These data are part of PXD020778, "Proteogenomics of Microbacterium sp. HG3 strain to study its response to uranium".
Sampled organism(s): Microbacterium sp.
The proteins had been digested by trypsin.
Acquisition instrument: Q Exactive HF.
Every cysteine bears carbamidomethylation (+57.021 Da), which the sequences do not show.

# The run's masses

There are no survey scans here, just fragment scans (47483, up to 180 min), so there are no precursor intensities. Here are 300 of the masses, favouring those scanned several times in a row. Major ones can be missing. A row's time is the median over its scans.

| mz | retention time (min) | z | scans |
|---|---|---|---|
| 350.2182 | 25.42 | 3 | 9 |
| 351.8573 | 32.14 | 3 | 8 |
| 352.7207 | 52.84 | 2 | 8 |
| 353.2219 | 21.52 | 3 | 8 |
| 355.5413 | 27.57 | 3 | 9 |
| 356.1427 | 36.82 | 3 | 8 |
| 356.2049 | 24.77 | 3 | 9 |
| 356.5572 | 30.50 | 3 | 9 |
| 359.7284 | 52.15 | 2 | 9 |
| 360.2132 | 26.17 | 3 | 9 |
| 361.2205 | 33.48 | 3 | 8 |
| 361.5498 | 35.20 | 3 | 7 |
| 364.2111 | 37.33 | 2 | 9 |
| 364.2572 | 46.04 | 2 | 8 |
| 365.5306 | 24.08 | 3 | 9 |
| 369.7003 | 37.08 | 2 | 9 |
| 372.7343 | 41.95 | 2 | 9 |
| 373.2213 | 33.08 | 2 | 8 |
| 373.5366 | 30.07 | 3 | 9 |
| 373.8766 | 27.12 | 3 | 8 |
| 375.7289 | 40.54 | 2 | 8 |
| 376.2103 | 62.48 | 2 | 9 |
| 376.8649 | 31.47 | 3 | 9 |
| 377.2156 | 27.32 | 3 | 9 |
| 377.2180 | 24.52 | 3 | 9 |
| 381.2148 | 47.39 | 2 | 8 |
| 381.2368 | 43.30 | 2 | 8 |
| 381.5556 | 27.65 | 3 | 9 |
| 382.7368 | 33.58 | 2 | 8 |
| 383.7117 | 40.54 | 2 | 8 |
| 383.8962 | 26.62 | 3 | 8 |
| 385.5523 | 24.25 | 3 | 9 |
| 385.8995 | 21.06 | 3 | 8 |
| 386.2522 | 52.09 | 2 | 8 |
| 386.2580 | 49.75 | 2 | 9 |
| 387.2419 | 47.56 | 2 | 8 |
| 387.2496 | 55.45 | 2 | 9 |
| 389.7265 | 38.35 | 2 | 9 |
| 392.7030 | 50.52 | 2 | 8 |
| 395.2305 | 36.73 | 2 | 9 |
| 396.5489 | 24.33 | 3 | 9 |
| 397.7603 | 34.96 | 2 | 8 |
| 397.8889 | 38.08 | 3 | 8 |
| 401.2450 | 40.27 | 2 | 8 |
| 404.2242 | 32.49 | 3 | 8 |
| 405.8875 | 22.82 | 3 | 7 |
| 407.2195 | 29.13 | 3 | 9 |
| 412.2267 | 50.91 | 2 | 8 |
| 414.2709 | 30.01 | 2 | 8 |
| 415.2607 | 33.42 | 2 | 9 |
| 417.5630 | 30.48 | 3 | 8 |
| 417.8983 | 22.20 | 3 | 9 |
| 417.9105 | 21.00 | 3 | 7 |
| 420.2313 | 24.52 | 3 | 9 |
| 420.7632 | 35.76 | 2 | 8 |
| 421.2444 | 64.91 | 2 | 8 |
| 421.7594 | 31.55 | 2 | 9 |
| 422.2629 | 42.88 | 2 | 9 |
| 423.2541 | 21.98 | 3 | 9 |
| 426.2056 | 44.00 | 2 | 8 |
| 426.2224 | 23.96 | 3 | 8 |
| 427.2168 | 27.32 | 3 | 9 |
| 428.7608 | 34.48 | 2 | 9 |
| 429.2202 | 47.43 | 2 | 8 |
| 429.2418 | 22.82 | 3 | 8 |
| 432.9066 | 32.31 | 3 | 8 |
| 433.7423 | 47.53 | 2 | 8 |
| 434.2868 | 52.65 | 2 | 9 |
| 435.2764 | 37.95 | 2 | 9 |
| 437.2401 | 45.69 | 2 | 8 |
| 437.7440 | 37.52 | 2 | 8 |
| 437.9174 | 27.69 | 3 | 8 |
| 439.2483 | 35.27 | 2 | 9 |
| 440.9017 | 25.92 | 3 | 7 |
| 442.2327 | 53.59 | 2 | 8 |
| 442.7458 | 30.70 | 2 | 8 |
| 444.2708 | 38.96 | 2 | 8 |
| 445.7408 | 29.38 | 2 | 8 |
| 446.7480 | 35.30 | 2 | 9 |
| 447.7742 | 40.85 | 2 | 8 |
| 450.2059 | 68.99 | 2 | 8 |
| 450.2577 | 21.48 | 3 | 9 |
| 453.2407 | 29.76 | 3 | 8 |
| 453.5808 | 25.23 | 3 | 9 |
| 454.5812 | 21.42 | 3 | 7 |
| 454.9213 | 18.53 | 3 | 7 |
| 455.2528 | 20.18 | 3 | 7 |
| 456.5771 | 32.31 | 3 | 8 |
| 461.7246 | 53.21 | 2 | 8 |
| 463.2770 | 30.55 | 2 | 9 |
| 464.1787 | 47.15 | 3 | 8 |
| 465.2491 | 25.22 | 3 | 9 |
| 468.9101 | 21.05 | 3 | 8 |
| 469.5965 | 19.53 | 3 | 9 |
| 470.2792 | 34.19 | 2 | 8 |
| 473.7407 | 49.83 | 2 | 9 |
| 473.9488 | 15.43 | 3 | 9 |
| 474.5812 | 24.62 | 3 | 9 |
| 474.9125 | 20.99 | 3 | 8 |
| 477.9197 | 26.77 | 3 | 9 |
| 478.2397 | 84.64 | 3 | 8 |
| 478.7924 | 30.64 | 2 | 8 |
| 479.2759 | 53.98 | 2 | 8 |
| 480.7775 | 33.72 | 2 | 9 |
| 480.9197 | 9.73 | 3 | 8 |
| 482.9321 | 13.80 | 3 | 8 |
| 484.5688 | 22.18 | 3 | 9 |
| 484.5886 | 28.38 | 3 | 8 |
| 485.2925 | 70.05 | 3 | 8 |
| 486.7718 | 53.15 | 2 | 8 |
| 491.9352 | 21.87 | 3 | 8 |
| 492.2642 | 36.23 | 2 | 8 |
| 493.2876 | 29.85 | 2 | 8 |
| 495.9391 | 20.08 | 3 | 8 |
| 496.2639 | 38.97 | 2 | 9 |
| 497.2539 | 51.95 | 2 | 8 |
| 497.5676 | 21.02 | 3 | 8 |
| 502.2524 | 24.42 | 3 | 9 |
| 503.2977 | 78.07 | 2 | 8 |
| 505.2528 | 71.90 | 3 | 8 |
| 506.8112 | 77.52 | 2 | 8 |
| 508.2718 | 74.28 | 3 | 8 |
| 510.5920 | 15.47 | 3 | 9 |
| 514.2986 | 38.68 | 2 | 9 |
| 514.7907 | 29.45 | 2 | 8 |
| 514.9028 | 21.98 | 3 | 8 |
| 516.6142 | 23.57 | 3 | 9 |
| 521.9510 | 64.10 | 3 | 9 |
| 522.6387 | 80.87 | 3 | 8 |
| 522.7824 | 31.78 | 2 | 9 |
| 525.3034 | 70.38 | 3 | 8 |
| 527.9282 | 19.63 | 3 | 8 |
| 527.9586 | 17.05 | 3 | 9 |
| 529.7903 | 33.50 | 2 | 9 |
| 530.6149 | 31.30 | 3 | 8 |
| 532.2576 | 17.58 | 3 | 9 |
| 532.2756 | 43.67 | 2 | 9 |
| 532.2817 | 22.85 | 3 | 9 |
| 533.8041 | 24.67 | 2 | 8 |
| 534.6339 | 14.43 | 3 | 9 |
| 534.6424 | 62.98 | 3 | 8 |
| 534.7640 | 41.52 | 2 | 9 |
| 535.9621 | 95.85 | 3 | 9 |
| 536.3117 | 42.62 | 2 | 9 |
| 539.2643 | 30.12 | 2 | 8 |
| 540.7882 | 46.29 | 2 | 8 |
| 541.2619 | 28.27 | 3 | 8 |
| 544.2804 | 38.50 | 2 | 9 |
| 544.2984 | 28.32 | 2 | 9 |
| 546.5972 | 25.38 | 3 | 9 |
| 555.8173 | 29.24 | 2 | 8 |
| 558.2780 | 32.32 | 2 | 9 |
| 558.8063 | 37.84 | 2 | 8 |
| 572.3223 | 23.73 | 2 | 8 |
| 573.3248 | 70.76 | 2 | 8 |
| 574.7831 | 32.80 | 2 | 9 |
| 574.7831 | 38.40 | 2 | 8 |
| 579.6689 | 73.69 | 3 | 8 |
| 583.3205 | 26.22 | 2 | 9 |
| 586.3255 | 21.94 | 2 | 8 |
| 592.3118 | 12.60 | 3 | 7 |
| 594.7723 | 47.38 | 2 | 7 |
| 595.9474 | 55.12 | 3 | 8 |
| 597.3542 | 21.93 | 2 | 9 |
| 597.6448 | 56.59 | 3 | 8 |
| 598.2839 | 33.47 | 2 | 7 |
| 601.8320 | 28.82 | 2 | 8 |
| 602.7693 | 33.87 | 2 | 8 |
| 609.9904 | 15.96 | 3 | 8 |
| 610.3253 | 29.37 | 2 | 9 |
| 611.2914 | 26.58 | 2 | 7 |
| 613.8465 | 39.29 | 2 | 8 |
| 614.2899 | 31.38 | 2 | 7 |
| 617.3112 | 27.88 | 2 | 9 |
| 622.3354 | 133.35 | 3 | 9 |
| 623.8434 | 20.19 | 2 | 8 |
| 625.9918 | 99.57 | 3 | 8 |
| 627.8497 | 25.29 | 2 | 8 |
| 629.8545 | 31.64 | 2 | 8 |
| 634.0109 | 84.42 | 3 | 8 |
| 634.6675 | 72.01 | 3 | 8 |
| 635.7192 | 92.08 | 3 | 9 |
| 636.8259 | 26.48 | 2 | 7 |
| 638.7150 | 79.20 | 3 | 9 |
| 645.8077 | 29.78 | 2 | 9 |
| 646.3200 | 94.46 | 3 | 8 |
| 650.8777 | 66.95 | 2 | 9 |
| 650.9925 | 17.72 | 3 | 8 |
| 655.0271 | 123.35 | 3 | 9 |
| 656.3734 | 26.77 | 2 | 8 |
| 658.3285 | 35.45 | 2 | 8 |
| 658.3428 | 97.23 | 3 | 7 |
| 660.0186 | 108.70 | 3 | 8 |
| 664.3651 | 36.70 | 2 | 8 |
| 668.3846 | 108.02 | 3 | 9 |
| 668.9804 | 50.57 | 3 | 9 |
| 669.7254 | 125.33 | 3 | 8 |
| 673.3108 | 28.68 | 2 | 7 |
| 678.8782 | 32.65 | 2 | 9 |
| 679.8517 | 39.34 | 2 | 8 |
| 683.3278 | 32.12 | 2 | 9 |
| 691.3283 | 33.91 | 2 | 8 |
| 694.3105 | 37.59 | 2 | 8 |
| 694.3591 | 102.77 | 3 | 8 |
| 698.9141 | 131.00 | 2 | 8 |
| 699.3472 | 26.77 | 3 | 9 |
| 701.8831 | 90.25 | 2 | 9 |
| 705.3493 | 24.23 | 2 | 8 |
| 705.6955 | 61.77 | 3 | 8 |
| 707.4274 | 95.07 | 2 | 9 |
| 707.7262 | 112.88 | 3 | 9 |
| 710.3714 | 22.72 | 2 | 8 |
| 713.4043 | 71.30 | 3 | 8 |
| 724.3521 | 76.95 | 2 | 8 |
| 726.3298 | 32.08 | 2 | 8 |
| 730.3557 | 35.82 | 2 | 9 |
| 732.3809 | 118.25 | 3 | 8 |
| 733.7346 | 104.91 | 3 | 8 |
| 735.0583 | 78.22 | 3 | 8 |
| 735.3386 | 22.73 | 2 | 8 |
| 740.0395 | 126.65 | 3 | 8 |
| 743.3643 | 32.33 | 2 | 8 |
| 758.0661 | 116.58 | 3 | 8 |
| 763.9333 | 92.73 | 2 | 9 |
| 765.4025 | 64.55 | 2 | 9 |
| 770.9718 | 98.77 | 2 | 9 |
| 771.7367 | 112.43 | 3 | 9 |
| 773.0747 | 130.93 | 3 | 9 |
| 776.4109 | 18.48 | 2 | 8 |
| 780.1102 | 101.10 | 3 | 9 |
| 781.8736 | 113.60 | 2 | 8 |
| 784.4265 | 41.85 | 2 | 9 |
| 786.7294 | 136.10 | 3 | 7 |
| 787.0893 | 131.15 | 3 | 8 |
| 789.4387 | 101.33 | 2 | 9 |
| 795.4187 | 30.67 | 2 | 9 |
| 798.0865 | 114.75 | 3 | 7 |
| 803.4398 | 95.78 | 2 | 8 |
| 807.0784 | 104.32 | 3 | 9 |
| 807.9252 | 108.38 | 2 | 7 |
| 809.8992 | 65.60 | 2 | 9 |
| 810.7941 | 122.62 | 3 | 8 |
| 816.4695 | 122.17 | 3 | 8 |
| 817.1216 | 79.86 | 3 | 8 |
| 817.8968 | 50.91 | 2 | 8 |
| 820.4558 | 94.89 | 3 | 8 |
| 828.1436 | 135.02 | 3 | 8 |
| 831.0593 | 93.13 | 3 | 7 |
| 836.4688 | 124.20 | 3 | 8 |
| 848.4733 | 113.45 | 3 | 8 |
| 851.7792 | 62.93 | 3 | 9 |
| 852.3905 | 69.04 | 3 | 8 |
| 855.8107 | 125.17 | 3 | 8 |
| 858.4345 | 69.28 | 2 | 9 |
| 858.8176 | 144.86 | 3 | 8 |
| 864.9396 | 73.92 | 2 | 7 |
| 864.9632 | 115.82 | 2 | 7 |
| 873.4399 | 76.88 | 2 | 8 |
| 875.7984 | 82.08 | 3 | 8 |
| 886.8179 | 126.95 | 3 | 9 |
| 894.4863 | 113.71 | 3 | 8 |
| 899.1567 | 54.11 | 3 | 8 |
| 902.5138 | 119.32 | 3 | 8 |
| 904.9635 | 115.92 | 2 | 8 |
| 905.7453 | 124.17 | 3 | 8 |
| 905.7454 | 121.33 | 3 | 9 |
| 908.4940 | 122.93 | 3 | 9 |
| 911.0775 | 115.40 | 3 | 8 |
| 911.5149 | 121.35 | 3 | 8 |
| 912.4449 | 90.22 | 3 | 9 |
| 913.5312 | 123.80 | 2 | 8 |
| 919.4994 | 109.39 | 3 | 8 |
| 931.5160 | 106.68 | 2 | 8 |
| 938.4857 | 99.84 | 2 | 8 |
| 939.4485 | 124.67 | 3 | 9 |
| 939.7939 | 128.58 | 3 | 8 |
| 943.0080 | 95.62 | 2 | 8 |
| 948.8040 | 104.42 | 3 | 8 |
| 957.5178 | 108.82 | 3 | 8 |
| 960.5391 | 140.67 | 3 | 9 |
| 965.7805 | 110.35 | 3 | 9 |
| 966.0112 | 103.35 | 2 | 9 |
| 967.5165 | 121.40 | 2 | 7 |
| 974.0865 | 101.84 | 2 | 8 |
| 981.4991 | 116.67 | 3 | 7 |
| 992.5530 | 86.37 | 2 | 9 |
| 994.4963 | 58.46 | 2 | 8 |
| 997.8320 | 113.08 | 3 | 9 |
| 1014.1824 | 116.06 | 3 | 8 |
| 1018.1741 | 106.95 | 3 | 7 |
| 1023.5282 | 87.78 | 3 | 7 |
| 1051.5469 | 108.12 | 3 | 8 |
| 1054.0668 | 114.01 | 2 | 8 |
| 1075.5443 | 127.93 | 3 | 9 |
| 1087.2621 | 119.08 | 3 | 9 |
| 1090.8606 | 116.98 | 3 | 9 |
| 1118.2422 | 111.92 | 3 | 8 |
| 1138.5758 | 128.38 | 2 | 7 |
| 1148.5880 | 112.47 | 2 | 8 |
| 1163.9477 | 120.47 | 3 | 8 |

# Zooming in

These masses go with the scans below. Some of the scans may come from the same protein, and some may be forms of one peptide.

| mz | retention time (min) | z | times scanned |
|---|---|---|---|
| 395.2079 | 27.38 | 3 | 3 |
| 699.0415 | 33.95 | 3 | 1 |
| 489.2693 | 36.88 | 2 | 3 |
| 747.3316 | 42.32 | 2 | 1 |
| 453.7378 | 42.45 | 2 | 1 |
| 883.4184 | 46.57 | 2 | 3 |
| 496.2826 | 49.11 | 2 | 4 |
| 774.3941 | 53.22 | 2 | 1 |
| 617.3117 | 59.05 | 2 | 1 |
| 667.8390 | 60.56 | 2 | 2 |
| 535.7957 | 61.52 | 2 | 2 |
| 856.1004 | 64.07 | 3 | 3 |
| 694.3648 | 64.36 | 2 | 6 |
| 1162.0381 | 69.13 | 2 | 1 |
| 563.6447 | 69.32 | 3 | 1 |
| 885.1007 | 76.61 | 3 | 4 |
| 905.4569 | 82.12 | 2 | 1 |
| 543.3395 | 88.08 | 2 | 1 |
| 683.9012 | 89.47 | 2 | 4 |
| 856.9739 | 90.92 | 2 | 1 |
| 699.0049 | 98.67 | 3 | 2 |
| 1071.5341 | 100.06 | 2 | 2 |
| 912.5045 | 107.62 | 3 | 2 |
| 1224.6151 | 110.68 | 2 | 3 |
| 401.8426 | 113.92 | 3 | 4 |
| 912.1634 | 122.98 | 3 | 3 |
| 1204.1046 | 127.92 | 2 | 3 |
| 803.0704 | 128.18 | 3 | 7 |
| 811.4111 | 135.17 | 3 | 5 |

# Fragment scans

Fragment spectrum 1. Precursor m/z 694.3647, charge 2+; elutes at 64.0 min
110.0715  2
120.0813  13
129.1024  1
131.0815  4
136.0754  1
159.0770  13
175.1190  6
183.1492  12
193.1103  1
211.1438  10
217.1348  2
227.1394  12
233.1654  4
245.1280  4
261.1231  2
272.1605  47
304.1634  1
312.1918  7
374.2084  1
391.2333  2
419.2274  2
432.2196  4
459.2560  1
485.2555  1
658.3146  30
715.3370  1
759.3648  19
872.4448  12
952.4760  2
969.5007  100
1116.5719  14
Assignments: 120.0813 is immonium F, 131.0815 is a2, 159.0770 is b2, 175.1190 is y1, 183.1492 is int(PL-CO), 211.1438 is int(PL), 217.1348 is int(FP-CO), 245.1280 is int(FP), 272.1605 is b3, 304.1634 is y2, 312.1918 is int(PLT), 391.2333 is a4, 419.2274 is b4, 432.2196 is y3, 485.2555 is y8++, 658.3146 is y5, 759.3648 is y6, 872.4448 is y7, 952.4760 is y8-NH3, 969.5007 is y8, 1116.5719 is y9
Peptide: SAIFPLTPEQER (confidence 99%)

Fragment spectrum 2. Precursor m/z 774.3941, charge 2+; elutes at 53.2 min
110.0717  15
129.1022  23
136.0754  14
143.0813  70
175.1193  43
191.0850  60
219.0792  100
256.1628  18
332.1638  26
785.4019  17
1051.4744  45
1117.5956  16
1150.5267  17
Assignments: 143.0813 is b2, 175.1193 is y1, 256.1628 is b3, 1051.4744 is y9, 1150.5267 is y10
Peptide: AALAAVTESTGWQSR (confidence 90%)

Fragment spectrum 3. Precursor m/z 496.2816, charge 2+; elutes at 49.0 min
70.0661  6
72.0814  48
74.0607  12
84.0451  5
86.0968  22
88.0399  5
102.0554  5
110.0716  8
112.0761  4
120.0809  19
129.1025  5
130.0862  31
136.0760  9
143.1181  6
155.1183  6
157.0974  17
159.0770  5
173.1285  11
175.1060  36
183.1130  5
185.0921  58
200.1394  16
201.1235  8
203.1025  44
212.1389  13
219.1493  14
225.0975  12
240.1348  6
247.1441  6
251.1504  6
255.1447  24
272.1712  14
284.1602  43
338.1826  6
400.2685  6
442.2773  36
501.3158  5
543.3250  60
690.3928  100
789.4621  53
Assignments: 70.0661 is immonium P, 72.0814 is immonium V, 74.0607 is a1, 86.0968 is immonium L/I, 120.0809 is immonium F, 159.0770 is int(TG), 173.1285 is int(TV-CO), 175.1060 is a2, 183.1130 is int(TV-H2O), 185.0921 is b2-H2O, 201.1235 is int(TV), 203.1025 is b2, 219.1493 is int(VF-CO), 247.1441 is int(VF), 255.1447 is y2-NH3, 272.1712 is y2, 284.1602 is b3-H2O, 442.2773 is y4, 543.3250 is y5, 690.3928 is y6, 789.4621 is y7
Peptide: TTVFTGLPR (confidence 99%)
From: RidA family protein (NMQ05_05565, A0ACD4B9K1, Microbacterium maritypicum)

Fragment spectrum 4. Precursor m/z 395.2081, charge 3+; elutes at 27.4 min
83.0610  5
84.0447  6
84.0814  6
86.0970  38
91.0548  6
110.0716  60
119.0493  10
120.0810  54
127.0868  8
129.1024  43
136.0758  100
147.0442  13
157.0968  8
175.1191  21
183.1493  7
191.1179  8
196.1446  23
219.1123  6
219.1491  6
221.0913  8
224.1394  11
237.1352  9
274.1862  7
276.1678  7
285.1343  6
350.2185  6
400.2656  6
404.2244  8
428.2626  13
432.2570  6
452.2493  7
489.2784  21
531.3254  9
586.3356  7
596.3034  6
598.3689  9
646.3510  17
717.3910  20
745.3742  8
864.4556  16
Assignments: 84.0447 is immonium E-H2O, 84.0814 is immonium K-NH3, 120.0810 is immonium F, 136.0758 is immonium Y, 175.1191 is y1, 221.0913 is b2, 274.1862 is y2, 531.3254 is y4, 646.3510 is y5, 717.3910 is y6, 864.4556 is y7
Peptide: YGVFADEKVR (confidence 99%)
From: Peptide ABC transporter substrate-binding protein (MLI01_09800, A0A4Y4B2U1, Microbacterium maritypicum)
Probably mixed in: RLSALGPGGLSR (3+, m/z 395.23): 428.2626 is b4, 432.2570 is y4, 489.2784 is y5, 598.3689 is b6

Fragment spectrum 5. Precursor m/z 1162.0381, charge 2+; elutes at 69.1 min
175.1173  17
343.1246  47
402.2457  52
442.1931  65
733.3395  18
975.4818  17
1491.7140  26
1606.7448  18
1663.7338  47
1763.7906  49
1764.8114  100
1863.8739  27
Assignments: 175.1173 is y1, 343.1246 is b4-H2O, 402.2457 is y4, 442.1931 is b5-H2O, 733.3395 is y7, 975.4818 is y9, 1763.7906 is y17
Peptide: SDGTVVTGDGESELELTDDGGIR via the M+1 peak (confidence 60%)

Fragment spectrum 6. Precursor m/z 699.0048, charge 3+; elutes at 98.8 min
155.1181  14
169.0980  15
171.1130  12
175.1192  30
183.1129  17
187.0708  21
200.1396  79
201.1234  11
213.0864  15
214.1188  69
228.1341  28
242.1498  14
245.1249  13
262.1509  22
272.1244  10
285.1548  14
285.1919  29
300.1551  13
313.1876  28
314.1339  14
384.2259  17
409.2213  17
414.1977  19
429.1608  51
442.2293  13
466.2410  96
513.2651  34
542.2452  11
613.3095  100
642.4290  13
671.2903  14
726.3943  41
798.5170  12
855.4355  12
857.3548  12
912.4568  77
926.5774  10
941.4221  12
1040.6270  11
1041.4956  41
Assignments: 171.1130 is int(AV), 175.1192 is y1, 187.0708 is int(EG), 213.0864 is int(PD), 214.1188 is b3, 242.1498 is int(AAV), 245.1249 is y2-NH3, 262.1509 is y2, 285.1919 is a4, 300.1551 is int(VAE), 313.1876 is b4, 314.1339 is int(PDT), 384.2259 is b5, 409.2213 is y3, 429.1608 is int(PDTD), 466.2410 is y4, 513.2651 is b6, 542.2452 is int(PDTDI), 613.3095 is y5, 671.2903 is int(PDTDIE), 726.3943 is y6, 855.4355 is y7, 912.4568 is y8, 941.4221 is b10, 1041.4956 is y9
Peptide: AAAVAEPDTDIEGELFGFSR (confidence 99%)

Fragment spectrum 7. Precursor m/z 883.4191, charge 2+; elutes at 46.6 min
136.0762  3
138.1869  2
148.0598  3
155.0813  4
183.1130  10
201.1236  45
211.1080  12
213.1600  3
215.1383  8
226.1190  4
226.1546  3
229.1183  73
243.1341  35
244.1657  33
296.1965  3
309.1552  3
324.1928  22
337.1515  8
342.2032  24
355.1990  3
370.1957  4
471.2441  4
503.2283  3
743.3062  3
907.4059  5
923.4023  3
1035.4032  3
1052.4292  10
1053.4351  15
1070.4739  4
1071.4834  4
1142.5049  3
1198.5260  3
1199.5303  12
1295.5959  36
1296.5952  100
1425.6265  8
Assignments: 136.0762 is immonium Y, 155.0813 is int(PG), 201.1236 is a2, 211.1080 is b2-H2O, 213.1600 is int(VL), 215.1383 is int(LE-CO), 226.1190 is int(PGA), 226.1546 is y2-H2O, 229.1183 is b2, 243.1341 is int(LE), 244.1657 is y2, 324.1928 is b3-H2O, 342.2032 is b3, 355.1990 is y3-H2O, 471.2441 is b4, 503.2283 is int(PGAYN), 907.4059 is y7, 1053.4351 is y8-NH3, 1070.4739 is y8, 1071.4834 is y8 M+1, 1198.5260 is y10, 1295.5959 is y11
Peptide: EVLEPGAYNEQYEPK (confidence 99%)
From: Peptide ABC transporter substrate-binding protein (MLI01_09800, A0A4Y4B2U1, Microbacterium maritypicum)

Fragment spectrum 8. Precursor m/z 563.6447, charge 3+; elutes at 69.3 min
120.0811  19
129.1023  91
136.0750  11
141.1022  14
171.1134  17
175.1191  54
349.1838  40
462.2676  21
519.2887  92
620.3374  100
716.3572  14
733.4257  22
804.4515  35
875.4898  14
Assignments: 171.1134 is int(VA), 175.1191 is y1, 349.1838 is y3, 462.2676 is y4, 519.2887 is y5, 620.3374 is y6, 733.4257 is y7, 804.4515 is y8, 875.4898 is y9
Peptide: LKDAASEVAALTGLSSR (confidence 98%)
From: Ribosomal RNA small subunit methyltransferase I (rsmI, A0AAJ5SGU0, Microbacterium maritypicum)

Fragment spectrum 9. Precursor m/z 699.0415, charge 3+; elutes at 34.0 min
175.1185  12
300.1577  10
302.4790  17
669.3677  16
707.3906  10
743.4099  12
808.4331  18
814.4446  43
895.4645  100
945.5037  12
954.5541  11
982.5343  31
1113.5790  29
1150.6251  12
Assignments: 175.1185 is y1, 707.3906 is y6, 743.4099 is b7, 808.4331 is y7, 814.4446 is b8, 895.4645 is b18-H2O++, 945.5037 is y8, 982.5343 is b10, 1113.5790 is y10, 1150.6251 is b12
Peptide: IRVSTDAAPAPAHTFSQGIR (confidence 90%)
From: RidA family protein (NMQ05_05565, A0ACD4B9K1, Microbacterium maritypicum)

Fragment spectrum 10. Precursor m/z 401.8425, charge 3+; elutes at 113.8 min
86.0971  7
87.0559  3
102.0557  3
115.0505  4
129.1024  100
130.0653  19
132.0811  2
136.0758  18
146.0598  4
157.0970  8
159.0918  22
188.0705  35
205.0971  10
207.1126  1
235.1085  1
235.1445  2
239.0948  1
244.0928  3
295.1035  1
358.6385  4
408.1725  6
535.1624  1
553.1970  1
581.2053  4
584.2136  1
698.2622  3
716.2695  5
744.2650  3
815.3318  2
Assignments: 86.0971 is immonium L/I, 102.0557 is immonium E
Peptide: TDGDLDPEGER (confidence 60%)
From: Aspartate--tRNA ligase (aspS, A0A147F8X5, Microbacterium testaceum), if the peptide is right

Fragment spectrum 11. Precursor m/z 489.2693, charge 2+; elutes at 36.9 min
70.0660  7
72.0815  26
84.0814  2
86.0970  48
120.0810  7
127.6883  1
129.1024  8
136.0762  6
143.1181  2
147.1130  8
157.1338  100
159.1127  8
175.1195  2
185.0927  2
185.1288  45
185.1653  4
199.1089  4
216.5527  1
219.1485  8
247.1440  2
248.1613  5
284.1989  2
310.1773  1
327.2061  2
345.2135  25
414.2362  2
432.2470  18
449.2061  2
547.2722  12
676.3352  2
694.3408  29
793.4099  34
Assignments: 70.0660 is immonium P, 72.0815 is immonium V, 84.0814 is immonium K-NH3, 86.0970 is immonium L/I, 120.0810 is immonium F, 129.1024 is y1-H2O, 147.1130 is y1, 157.1338 is a2, 185.0927 is int(SP), 185.1288 is b2, 199.1089 is int(PT), 219.1485 is int(VF-CO), 247.1440 is int(VF), 248.1613 is y2, 284.1989 is b3, 327.2061 is y3-H2O, 345.2135 is y3, 414.2362 is y4-H2O, 432.2470 is y4, 449.2061 is int(VFDS), 547.2722 is y5, 676.3352 is y6-H2O, 694.3408 is y6, 793.4099 is y7
Peptide: AIVFDSPTK (confidence 99%)

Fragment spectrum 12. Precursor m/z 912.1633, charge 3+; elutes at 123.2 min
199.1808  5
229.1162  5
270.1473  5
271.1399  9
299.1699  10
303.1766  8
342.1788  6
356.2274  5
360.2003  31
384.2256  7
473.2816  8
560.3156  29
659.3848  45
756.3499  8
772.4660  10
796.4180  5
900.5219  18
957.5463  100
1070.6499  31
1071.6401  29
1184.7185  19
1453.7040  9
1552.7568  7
Assignments: 229.1162 is int(VE), 271.1399 is int(AGAA), 299.1699 is int(IGQ), 303.1766 is y3, 356.2274 is a5, 360.2003 is y4, 384.2256 is b5, 473.2816 is y5, 560.3156 is y6, 659.3848 is y7, 756.3499 is b9, 772.4660 is y8, 900.5219 is y9, 957.5463 is y10
Peptide: AIAGAAGEDPEKNVEVLIGQLVSIGGAR (confidence 90%)

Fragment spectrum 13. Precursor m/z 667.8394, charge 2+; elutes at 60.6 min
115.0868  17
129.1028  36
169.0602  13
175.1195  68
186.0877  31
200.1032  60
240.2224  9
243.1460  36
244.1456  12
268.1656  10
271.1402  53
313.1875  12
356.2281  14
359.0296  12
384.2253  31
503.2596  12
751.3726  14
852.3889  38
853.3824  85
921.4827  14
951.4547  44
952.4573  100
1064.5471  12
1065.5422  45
Assignments: 115.0868 is a2, 175.1195 is y1, 200.1032 is b3, 243.1460 is a4, 271.1402 is b4, 313.1875 is int(AGAL), 356.2281 is a5, 384.2253 is b5, 503.2596 is y4, 852.3889 is y7, 951.4547 is y8, 1064.5471 is y9
Peptide: AAGALVSFDVNDR (confidence 99%)
From: Sugar kinase (PWF71_12175, A0AAJ5SFG2, Microbacterium maritypicum)

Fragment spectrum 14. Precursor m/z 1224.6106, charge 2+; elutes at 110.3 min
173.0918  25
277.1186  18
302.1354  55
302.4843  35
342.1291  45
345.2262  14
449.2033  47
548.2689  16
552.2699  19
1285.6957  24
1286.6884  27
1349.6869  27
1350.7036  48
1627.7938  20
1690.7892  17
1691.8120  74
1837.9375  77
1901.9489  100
Assignments: 173.0918 is b2, 302.1354 is b3, 342.1291 is int(PED), 345.2262 is y3, 449.2033 is b4, 548.2689 is b5, 552.2699 is int(PLPED), 1285.6957 is y13-CH4SO, 1286.6884 is y13-CH4SO M+1, 1349.6869 is y13, 1690.7892 is y16
Peptide: TAEFVPLPEDPAGFVSGM(ox)IEGLR (confidence 90%)

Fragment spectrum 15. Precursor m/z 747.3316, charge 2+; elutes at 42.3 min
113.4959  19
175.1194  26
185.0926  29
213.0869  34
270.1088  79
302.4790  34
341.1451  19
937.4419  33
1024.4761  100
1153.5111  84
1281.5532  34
Assignments: 175.1194 is y1, 185.0926 is a2, 213.0869 is b2, 270.1088 is b3, 341.1451 is b4, 937.4419 is y7, 1024.4761 is y8, 1153.5111 is y9
Peptide: DPGAESSSVYYYR (confidence 99%)
From: Sugar kinase (PWF71_12175, A0AAJ5SFG2, Microbacterium maritypicum)

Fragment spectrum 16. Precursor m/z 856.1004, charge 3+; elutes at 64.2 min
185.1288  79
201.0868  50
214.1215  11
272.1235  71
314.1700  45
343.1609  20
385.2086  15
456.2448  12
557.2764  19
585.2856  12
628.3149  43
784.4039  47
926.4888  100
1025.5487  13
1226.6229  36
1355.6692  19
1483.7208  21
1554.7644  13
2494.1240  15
Assignments: 185.1288 is b2, 201.0868 is int(AE), 272.1235 is int(AEA), 314.1700 is b3, 343.1609 is int(AEAA), 385.2086 is b4, 456.2448 is b5, 557.2764 is y5, 585.2856 is b6, 628.3149 is y6, 784.4039 is y8, 926.4888 is y10, 1025.5487 is y11, 1226.6229 is y13, 1355.6692 is y14, 1483.7208 is y16, 1554.7644 is y17
Peptide: LAEAAEASVGLAGAESNVAAGVASTGHR (confidence 99%)

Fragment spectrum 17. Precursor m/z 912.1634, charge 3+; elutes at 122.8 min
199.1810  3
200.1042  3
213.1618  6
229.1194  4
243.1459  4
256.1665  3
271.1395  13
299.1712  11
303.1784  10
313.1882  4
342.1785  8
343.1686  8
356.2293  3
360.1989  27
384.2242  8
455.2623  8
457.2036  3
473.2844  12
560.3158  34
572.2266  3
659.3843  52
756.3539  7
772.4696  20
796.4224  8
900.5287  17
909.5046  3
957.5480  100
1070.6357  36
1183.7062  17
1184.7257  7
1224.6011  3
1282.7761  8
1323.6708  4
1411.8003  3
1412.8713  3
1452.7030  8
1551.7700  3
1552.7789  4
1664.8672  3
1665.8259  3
Same precursor as scan 12 and at about the same time. Recurring here: scan 12's y3, y4, y5, y6, y7, y8, y9 and y10.
Assignments: 200.1042 is int(AGA), 213.1618 is int(VL), 229.1194 is int(VE), 243.1459 is int(KN), 256.1665 is b3, 271.1395 is int(AGAA), 299.1712 is int(IGQ), 303.1784 is y3, 313.1882 is b4, 356.2293 is a5, 360.1989 is y4, 384.2242 is b5, 455.2623 is b6, 473.2844 is y5, 560.3158 is y6, 659.3843 is y7, 756.3539 is b9, 772.4696 is y8, 900.5287 is y9, 957.5480 is y10, 1070.6357 is y11, 1224.6011 is b13, 1282.7761 is y13, 1452.7030 is b15, 1551.7700 is b16, 1552.7789 is b16 M+1, 1664.8672 is b17
Peptide: AIAGAAGEDPEKNVEVLIGQLVSIGGAR (confidence 99%)

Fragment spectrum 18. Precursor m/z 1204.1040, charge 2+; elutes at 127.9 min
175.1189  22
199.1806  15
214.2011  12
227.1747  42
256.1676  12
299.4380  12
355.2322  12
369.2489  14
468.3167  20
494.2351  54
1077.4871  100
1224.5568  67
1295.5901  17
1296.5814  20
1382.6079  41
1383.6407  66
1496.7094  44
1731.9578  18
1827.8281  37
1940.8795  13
Assignments: 175.1189 is y1, 199.1806 is a2, 227.1747 is b2, 256.1676 is int(AAL), 355.2322 is int(LVAA), 468.3167 is b5, 494.2351 is y4, 1077.4871 is y9, 1224.5568 is y10, 1295.5901 is y11, 1382.6079 is y12
Peptide: LLVAALDSELSAFPEELDGFDR (confidence 90%)

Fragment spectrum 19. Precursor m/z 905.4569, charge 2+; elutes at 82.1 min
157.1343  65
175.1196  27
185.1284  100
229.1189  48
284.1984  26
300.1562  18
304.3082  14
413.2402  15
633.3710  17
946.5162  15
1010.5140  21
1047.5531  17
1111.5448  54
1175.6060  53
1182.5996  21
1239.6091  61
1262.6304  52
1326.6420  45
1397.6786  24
Assignments: 157.1343 is a2, 175.1196 is y1, 185.1284 is b2, 229.1189 is int(VE), 284.1984 is b3, 300.1562 is int(VEA), 413.2402 is b4, 633.3710 is y5, 1010.5140 is y8, 1047.5531 is y9-CH4SO, 1111.5448 is y9, 1175.6060 is y11-CH4SO, 1182.5996 is y10, 1239.6091 is y11, 1326.6420 is y12, 1397.6786 is y13
Peptide: AIVEASGATFDDVVM(ox)LR (confidence 99%)
From: RidA family protein (NMQ05_05565, A0ACD4B9K1, Microbacterium maritypicum)

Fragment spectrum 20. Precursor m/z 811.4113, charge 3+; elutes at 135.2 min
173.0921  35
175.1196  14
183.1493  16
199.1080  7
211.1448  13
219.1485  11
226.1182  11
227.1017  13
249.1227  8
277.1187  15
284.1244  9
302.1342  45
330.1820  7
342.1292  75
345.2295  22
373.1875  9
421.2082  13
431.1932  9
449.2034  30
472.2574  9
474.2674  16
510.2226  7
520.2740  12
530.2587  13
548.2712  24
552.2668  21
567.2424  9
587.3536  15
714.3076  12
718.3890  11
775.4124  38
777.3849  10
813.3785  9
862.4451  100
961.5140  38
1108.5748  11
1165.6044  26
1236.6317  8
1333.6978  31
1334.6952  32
Compared with scan 14, the neutral mass is about 15.99 Da lighter. Recurring here: scan 14's b2, b3, b4 and b5. Shifted by that mass: scan 14's y13 to 1333.6978.
Assignments: 173.0921 is b2, 175.1196 is y1, 183.1493 is int(PL-CO), 199.1080 is int(PE-CO), 211.1448 is int(PL), 226.1182 is int(PAG), 227.1017 is int(PE), 249.1227 is int(EF-CO), 277.1187 is int(EF), 284.1244 is b3-H2O, 302.1342 is b3, 342.1292 is int(PED), 373.1875 is int(PAGF), 421.2082 is a4, 431.1932 is b4-H2O, 449.2034 is b4, 472.2574 is y9-H2O++, 474.2674 is y4, 510.2226 is int(PEDPA), 520.2740 is a5, 530.2587 is b5-H2O, 548.2712 is b5, 552.2668 is int(PLPED), 567.2424 is int(PEDPAG), 587.3536 is y5, 718.3890 is y6, 775.4124 is y7, 862.4451 is y8, 961.5140 is y9, 1108.5748 is y10, 1165.6044 is y11, 1236.6317 is y12, 1333.6978 is y13, 1334.6952 is y13 M+1
Peptide: TAEFVPLPEDPAGFVSGMIEGLR (confidence 99%)

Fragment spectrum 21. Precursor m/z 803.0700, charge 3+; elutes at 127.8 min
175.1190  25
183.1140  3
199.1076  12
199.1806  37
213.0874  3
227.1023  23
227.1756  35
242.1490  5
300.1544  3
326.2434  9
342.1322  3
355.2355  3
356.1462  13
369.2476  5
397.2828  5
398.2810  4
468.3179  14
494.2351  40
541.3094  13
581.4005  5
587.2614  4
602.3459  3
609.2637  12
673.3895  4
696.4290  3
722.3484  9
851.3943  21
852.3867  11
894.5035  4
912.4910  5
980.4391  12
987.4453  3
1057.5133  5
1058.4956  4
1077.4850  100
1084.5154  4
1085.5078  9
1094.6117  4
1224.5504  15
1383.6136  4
Same neutral mass as scan 18, in a different charge state and at about the same time. The peaks in common include that scan's b2, b5, y1, y4, y9 and y10.
Assignments: 175.1190 is y1, 199.1076 is int(PE-CO), 199.1806 is a2, 227.1023 is int(PE), 227.1756 is b2, 242.1490 is int(VAA), 300.1544 is int(ALD), 326.2434 is b3, 355.2355 is int(LVAA), 356.1462 is int(PEE), 397.2828 is b4, 468.3179 is b5, 494.2351 is y4, 581.4005 is b6, 609.2637 is y5, 696.4290 is b7, 722.3484 is y6, 851.3943 is y7, 980.4391 is y8, 1077.4850 is y9, 1094.6117 is b11-H2O, 1224.5504 is y10
Peptide: LLVAALDSELSAFPEELDGFDR (confidence 99%)

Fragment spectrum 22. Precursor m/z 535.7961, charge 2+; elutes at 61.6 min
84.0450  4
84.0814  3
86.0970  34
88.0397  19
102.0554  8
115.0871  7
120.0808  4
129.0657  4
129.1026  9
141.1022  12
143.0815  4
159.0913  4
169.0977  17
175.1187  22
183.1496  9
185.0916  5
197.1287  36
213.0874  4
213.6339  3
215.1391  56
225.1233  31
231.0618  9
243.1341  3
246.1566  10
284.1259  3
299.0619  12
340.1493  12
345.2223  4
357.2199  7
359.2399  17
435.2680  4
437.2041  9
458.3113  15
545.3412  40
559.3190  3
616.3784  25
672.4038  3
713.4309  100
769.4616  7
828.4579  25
Assignments: 84.0450 is immonium E-H2O, 86.0970 is immonium L/I, 88.0397 is immonium D, 102.0554 is a1, 141.1022 is int(PA-CO), 169.0977 is int(PA), 175.1187 is y1, 185.0916 is int(DP-CO), 213.0874 is int(DP), 215.1391 is a2, 225.1233 is b2-H2O, 243.1341 is b2, 246.1566 is y2, 284.1259 is int(DPA), 340.1493 is b3-H2O, 357.2199 is y7++, 359.2399 is y3, 437.2041 is b4-H2O, 458.3113 is y4, 545.3412 is y5, 616.3784 is y6, 713.4309 is y7, 828.4579 is y8
Peptide: ELDPASVLAR (confidence 99%)

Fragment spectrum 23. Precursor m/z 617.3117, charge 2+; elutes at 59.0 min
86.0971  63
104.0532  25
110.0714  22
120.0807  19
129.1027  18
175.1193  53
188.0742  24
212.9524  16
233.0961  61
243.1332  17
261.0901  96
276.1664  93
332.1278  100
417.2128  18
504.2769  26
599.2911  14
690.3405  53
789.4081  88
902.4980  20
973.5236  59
Assignments: 86.0971 is immonium L/I, 104.0532 is immonium M, 175.1193 is y1, 233.0961 is a2, 261.0901 is b2, 276.1664 is y2, 332.1278 is b3, 504.2769 is y4, 690.3405 is y6, 789.4081 is y7, 902.4980 is y8, 973.5236 is y9
Peptide: MEAIVADLDTR (confidence 99%)

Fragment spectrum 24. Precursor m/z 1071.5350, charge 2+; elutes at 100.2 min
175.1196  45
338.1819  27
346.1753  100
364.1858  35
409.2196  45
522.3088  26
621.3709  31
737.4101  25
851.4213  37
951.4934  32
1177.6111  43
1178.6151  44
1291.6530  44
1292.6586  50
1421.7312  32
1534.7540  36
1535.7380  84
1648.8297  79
Assignments: 175.1196 is y1, 338.1819 is y2, 346.1753 is b3-H2O, 364.1858 is b3, 409.2196 is y3, 522.3088 is y4, 621.3709 is y5, 851.4213 is y7, 1177.6111 is y11, 1178.6151 is y11 M+1, 1291.6530 is b12, 1292.6586 is b12 M+1, 1534.7540 is y14
Peptide: YSLMLNENGGIVDDVIAYR (confidence 99%)

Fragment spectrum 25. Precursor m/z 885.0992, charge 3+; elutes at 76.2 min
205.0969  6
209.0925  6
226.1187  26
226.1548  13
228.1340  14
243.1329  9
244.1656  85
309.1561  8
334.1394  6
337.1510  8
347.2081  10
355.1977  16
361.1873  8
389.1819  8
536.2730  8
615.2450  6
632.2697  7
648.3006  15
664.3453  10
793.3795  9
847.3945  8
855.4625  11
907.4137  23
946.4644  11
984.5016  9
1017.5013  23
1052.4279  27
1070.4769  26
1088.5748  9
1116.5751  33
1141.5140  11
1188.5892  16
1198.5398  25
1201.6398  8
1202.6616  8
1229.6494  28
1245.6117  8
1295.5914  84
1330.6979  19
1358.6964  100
Against scan 7, this peptide measures about 887.45 Da heavier. The peaks in common include that scan's y2, y7, y8, y10 and y11. Moved by the same mass: scan 7's b2 to 1116.5751 (b10 here), b3 to 1229.6494 (b11 here), b4 to 1358.6964 (b12 here).
Assignments: 205.0969 is int(GF), 226.1187 is int(PGA), 226.1548 is y2-H2O, 228.1340 is b3, 243.1329 is int(LE), 244.1656 is y2, 334.1394 is int(GFE), 355.1977 is y3-H2O, 389.1819 is int(PGAY), 536.2730 is y4, 632.2697 is int(PGAYNE), 648.3006 is y11++, 793.3795 is y6, 907.4137 is y7, 1017.5013 is b9, 1070.4769 is y8, 1088.5748 is a10, 1116.5751 is b10, 1141.5140 is y9, 1198.5398 is y10, 1229.6494 is b11, 1295.5914 is y11, 1330.6979 is a12, 1358.6964 is b12
Peptide: GIGFEVEREVLEPGAYNEQYEPK (confidence 99%)
From: Peptide ABC transporter substrate-binding protein (MLI01_09800, A0A4Y4B2U1, Microbacterium maritypicum)

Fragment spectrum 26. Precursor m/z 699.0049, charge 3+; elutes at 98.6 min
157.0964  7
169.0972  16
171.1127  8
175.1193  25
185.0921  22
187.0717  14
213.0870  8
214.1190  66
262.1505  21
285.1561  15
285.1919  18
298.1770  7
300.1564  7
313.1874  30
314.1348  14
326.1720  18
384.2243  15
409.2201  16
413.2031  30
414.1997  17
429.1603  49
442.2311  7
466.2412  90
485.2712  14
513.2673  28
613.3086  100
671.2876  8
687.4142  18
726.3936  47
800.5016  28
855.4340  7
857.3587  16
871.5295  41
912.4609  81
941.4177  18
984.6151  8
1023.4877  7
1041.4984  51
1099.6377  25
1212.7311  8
Same precursor as scan 6 and at about the same time. Shared peaks include that scan's y2, y3, y4, y5, y6, y7, y8 and y9.
Assignments: 171.1127 is int(AV), 175.1193 is y1, 187.0717 is int(EG), 213.0870 is int(PD), 214.1190 is b3, 262.1505 is y2, 285.1919 is a4, 300.1564 is int(VAE), 313.1874 is b4, 314.1348 is int(PDT), 384.2243 is b5, 409.2201 is y3, 429.1603 is int(PDTD), 466.2412 is y4, 485.2712 is a6, 513.2673 is b6, 613.3086 is y5, 671.2876 is int(PDTDIE), 726.3936 is y6, 855.4340 is y7, 912.4609 is y8, 941.4177 is b10, 1023.4877 is y9-H2O, 1041.4984 is y9
Peptide: AAAVAEPDTDIEGELFGFSR (confidence 99%)
Probably mixed in: SPLDIALAQTVLR (2+, m/z 698.91): 185.0921 is b2, 298.1770 is b3, 413.2031 is b4, 687.4142 is y6, 800.5016 is y7, 984.6151 is y9, 1212.7311 is y11

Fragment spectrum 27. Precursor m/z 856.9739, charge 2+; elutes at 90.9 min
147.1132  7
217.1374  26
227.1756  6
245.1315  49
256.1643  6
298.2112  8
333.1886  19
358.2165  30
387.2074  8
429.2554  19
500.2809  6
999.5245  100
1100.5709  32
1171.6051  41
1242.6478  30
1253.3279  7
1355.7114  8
Assignments: 217.1374 is a2, 227.1756 is int(II), 245.1315 is b2, 256.1643 is int(LAA), 298.2112 is int(ILA), 333.1886 is y3, 358.2165 is b3, 999.5245 is y10, 1100.5709 is y11, 1171.6051 is y12, 1242.6478 is y13
Peptide: MIILAATPIGNLGDASR (confidence 90%)
From: Ribosomal RNA small subunit methyltransferase I (rsmI, A0AAJ5SGU0, Microbacterium maritypicum)

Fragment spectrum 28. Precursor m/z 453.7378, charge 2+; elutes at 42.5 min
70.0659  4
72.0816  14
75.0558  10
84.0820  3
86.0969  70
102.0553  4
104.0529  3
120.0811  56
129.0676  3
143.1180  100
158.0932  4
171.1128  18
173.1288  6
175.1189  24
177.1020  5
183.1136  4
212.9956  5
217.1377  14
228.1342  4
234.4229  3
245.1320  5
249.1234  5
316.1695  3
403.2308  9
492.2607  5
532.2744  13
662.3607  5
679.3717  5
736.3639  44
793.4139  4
Assignments: 72.0816 is immonium V, 86.0969 is immonium L/I, 102.0553 is immonium E, 120.0811 is immonium F, 143.1180 is a2, 158.0932 is y1-NH3, 171.1128 is b2, 175.1189 is y1, 228.1342 is b3, 403.2308 is y3, 532.2744 is y4, 736.3639 is y6
Peptide: GIGFEVER (confidence 99%)
From: Peptide ABC transporter substrate-binding protein (MLI01_09800, A0A4Y4B2U1, Microbacterium maritypicum)

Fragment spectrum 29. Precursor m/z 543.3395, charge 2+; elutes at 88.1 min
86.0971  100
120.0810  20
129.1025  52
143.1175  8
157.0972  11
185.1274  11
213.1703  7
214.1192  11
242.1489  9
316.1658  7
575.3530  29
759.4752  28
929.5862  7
Assignments: 86.0971 is immonium L/I, 120.0810 is immonium F, 129.1025 is a2, 157.0972 is b2, 185.1274 is int(LA), 214.1192 is b3, 242.1489 is int(GLA), 316.1658 is int(PAF), 575.3530 is y5, 759.4752 is y7, 929.5862 is y9
Peptide: GVGLALPAFIK (confidence 90%)

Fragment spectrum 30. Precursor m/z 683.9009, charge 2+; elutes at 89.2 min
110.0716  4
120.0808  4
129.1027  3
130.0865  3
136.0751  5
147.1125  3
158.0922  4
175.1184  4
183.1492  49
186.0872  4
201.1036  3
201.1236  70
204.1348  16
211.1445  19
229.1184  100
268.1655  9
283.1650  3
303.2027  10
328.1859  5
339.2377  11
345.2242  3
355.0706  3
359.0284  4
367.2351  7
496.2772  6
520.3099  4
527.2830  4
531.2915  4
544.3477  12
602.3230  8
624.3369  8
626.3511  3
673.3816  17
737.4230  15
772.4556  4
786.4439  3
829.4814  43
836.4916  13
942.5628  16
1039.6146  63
Assignments: 129.1027 is y1-H2O, 130.0865 is y1-NH3, 147.1125 is y1, 183.1492 is int(PL-CO), 201.1236 is a2, 204.1348 is y2, 211.1445 is int(PL), 229.1184 is b2, 268.1655 is int(PLG), 303.2027 is y3, 328.1859 is b3, 367.2351 is int(VPLG), 496.2772 is int(PLGVE), 520.3099 is y11++, 544.3477 is y6, 673.3816 is y7, 772.4556 is y8, 829.4814 is y9, 942.5628 is y10, 1039.6146 is y11
Peptide: DLVPLGVEGAIVGK (confidence 99%)

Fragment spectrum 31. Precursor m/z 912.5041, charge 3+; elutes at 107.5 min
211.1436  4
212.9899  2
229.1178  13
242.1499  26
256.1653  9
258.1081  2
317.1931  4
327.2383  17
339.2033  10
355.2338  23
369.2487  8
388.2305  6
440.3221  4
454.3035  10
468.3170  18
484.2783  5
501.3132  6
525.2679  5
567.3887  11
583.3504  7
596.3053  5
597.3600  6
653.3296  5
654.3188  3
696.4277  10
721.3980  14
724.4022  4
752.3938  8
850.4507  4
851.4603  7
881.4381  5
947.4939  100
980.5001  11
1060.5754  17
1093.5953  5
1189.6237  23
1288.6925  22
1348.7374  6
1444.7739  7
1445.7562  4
Assignments: 211.1436 is int(PI), 229.1178 is int(VE), 242.1499 is b3, 256.1653 is int(AAL), 258.1081 is int(GEA), 317.1931 is y3, 327.2383 is a4, 339.2033 is int(PIQ), 355.2338 is b4, 369.2487 is int(AALI), 388.2305 is y4, 440.3221 is a5, 468.3170 is b5, 501.3132 is y5, 525.2679 is int(PIQGE), 567.3887 is b6, 596.3053 is int(PIQGEA), 696.4277 is b7, 721.3980 is y7, 850.4507 is y8, 947.4939 is y9, 1060.5754 is y10, 1189.6237 is y11, 1288.6925 is y12, 1348.7374 is b14, 1444.7739 is y14
Peptide: VAALIVEPIQGEAGVVELPEGYLAAAR (confidence 50%); or VAAIIVEPIQGEAGVVELPEGYLAAAR (confidence 50%)
From: Acetylornithine aminotransferase (argD, A0A4Y4B7L6, Microbacterium maritypicum)

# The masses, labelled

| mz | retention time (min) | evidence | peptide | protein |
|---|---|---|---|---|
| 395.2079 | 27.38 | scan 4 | YGVFADEKVR | Peptide ABC transporter substrate-binding protein (A0A4Y4B2U1) |
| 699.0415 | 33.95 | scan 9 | IRVSTDAAPAPAHTFSQGIR | RidA family protein (A0ACD4B9K1) |
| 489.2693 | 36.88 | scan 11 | AIVFDSPTK | - |
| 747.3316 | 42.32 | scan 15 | DPGAESSSVYYYR | Sugar kinase (A0AAJ5SFG2) |
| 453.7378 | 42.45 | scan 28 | GIGFEVER | Peptide ABC transporter substrate-binding protein (A0A4Y4B2U1) |
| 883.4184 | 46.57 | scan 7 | EVLEPGAYNEQYEPK | Peptide ABC transporter substrate-binding protein (A0A4Y4B2U1) |
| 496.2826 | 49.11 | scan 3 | TTVFTGLPR | RidA family protein (A0ACD4B9K1) |
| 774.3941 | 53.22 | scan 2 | AALAAVTESTGWQSR | - |
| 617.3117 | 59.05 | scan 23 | MEAIVADLDTR | - |
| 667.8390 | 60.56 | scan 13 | AAGALVSFDVNDR | Sugar kinase (A0AAJ5SFG2) |
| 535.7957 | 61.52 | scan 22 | ELDPASVLAR | - |
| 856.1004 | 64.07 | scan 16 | LAEAAEASVGLAGAESNVAAGVASTGHR | - |
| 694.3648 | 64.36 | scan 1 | SAIFPLTPEQER | - |
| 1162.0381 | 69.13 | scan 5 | SDGTVVTGDGESELELTDDGGIR via the M+1 peak (uncertain) | - |
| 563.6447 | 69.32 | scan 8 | LKDAASEVAALTGLSSR | rsmI |
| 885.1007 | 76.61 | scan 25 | GIGFEVEREVLEPGAYNEQYEPK | Peptide ABC transporter substrate-binding protein (A0A4Y4B2U1) |
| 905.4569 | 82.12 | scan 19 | AIVEASGATFDDVVM(ox)LR | RidA family protein (A0ACD4B9K1) |
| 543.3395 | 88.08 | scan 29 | GVGLALPAFIK | - |
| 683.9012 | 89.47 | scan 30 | DLVPLGVEGAIVGK | - |
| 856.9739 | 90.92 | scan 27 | MIILAATPIGNLGDASR | rsmI |
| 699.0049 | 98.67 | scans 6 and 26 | AAAVAEPDTDIEGELFGFSR | - |
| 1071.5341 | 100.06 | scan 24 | YSLMLNENGGIVDDVIAYR | - |
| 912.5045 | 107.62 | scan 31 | VAALIVEPIQGEAGVVELPEGYLAAAR (I or L uncertain) | argD |
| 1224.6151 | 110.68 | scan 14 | TAEFVPLPEDPAGFVSGM(ox)IEGLR | - |
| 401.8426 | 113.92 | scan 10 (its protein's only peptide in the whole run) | TDGDLDPEGER (uncertain) | aspS, if the peptide is right (rests on one peptide) |
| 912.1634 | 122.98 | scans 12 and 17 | AIAGAAGEDPEKNVEVLIGQLVSIGGAR | - |
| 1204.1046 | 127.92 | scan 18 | LLVAALDSELSAFPEELDGFDR | - |
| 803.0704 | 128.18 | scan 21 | LLVAALDSELSAFPEELDGFDR | - |
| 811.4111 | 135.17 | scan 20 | TAEFVPLPEDPAGFVSGMIEGLR | - |

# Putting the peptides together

- Scans 3, 9 and 19: 3 peptides of RidA family protein (NMQ05_05565, A0ACD4B9K1, Microbacterium maritypicum). These scans cover residues 5-24, 63-79 and 112-120 of its 134 residues.
- Scans 4, 7, 25 and 28: 4 peptides of Peptide ABC transporter substrate-binding protein (MLI01_09800, A0A4Y4B2U1, Microbacterium maritypicum). These scans cover residues 197-206 and 308-330 of its 435 residues.
- Scans 8 and 27: 2 peptides of Ribosomal RNA small subunit methyltransferase I (rsmI, A0AAJ5SGU0, Microbacterium maritypicum). These scans cover residues 1-17 and 245-261 of its 277 residues.
- Scans 13 and 15: 2 peptides of Sugar kinase (PWF71_12175, A0AAJ5SFG2, Microbacterium maritypicum). These scans cover residues 99-111 and 161-173 of its 305 residues.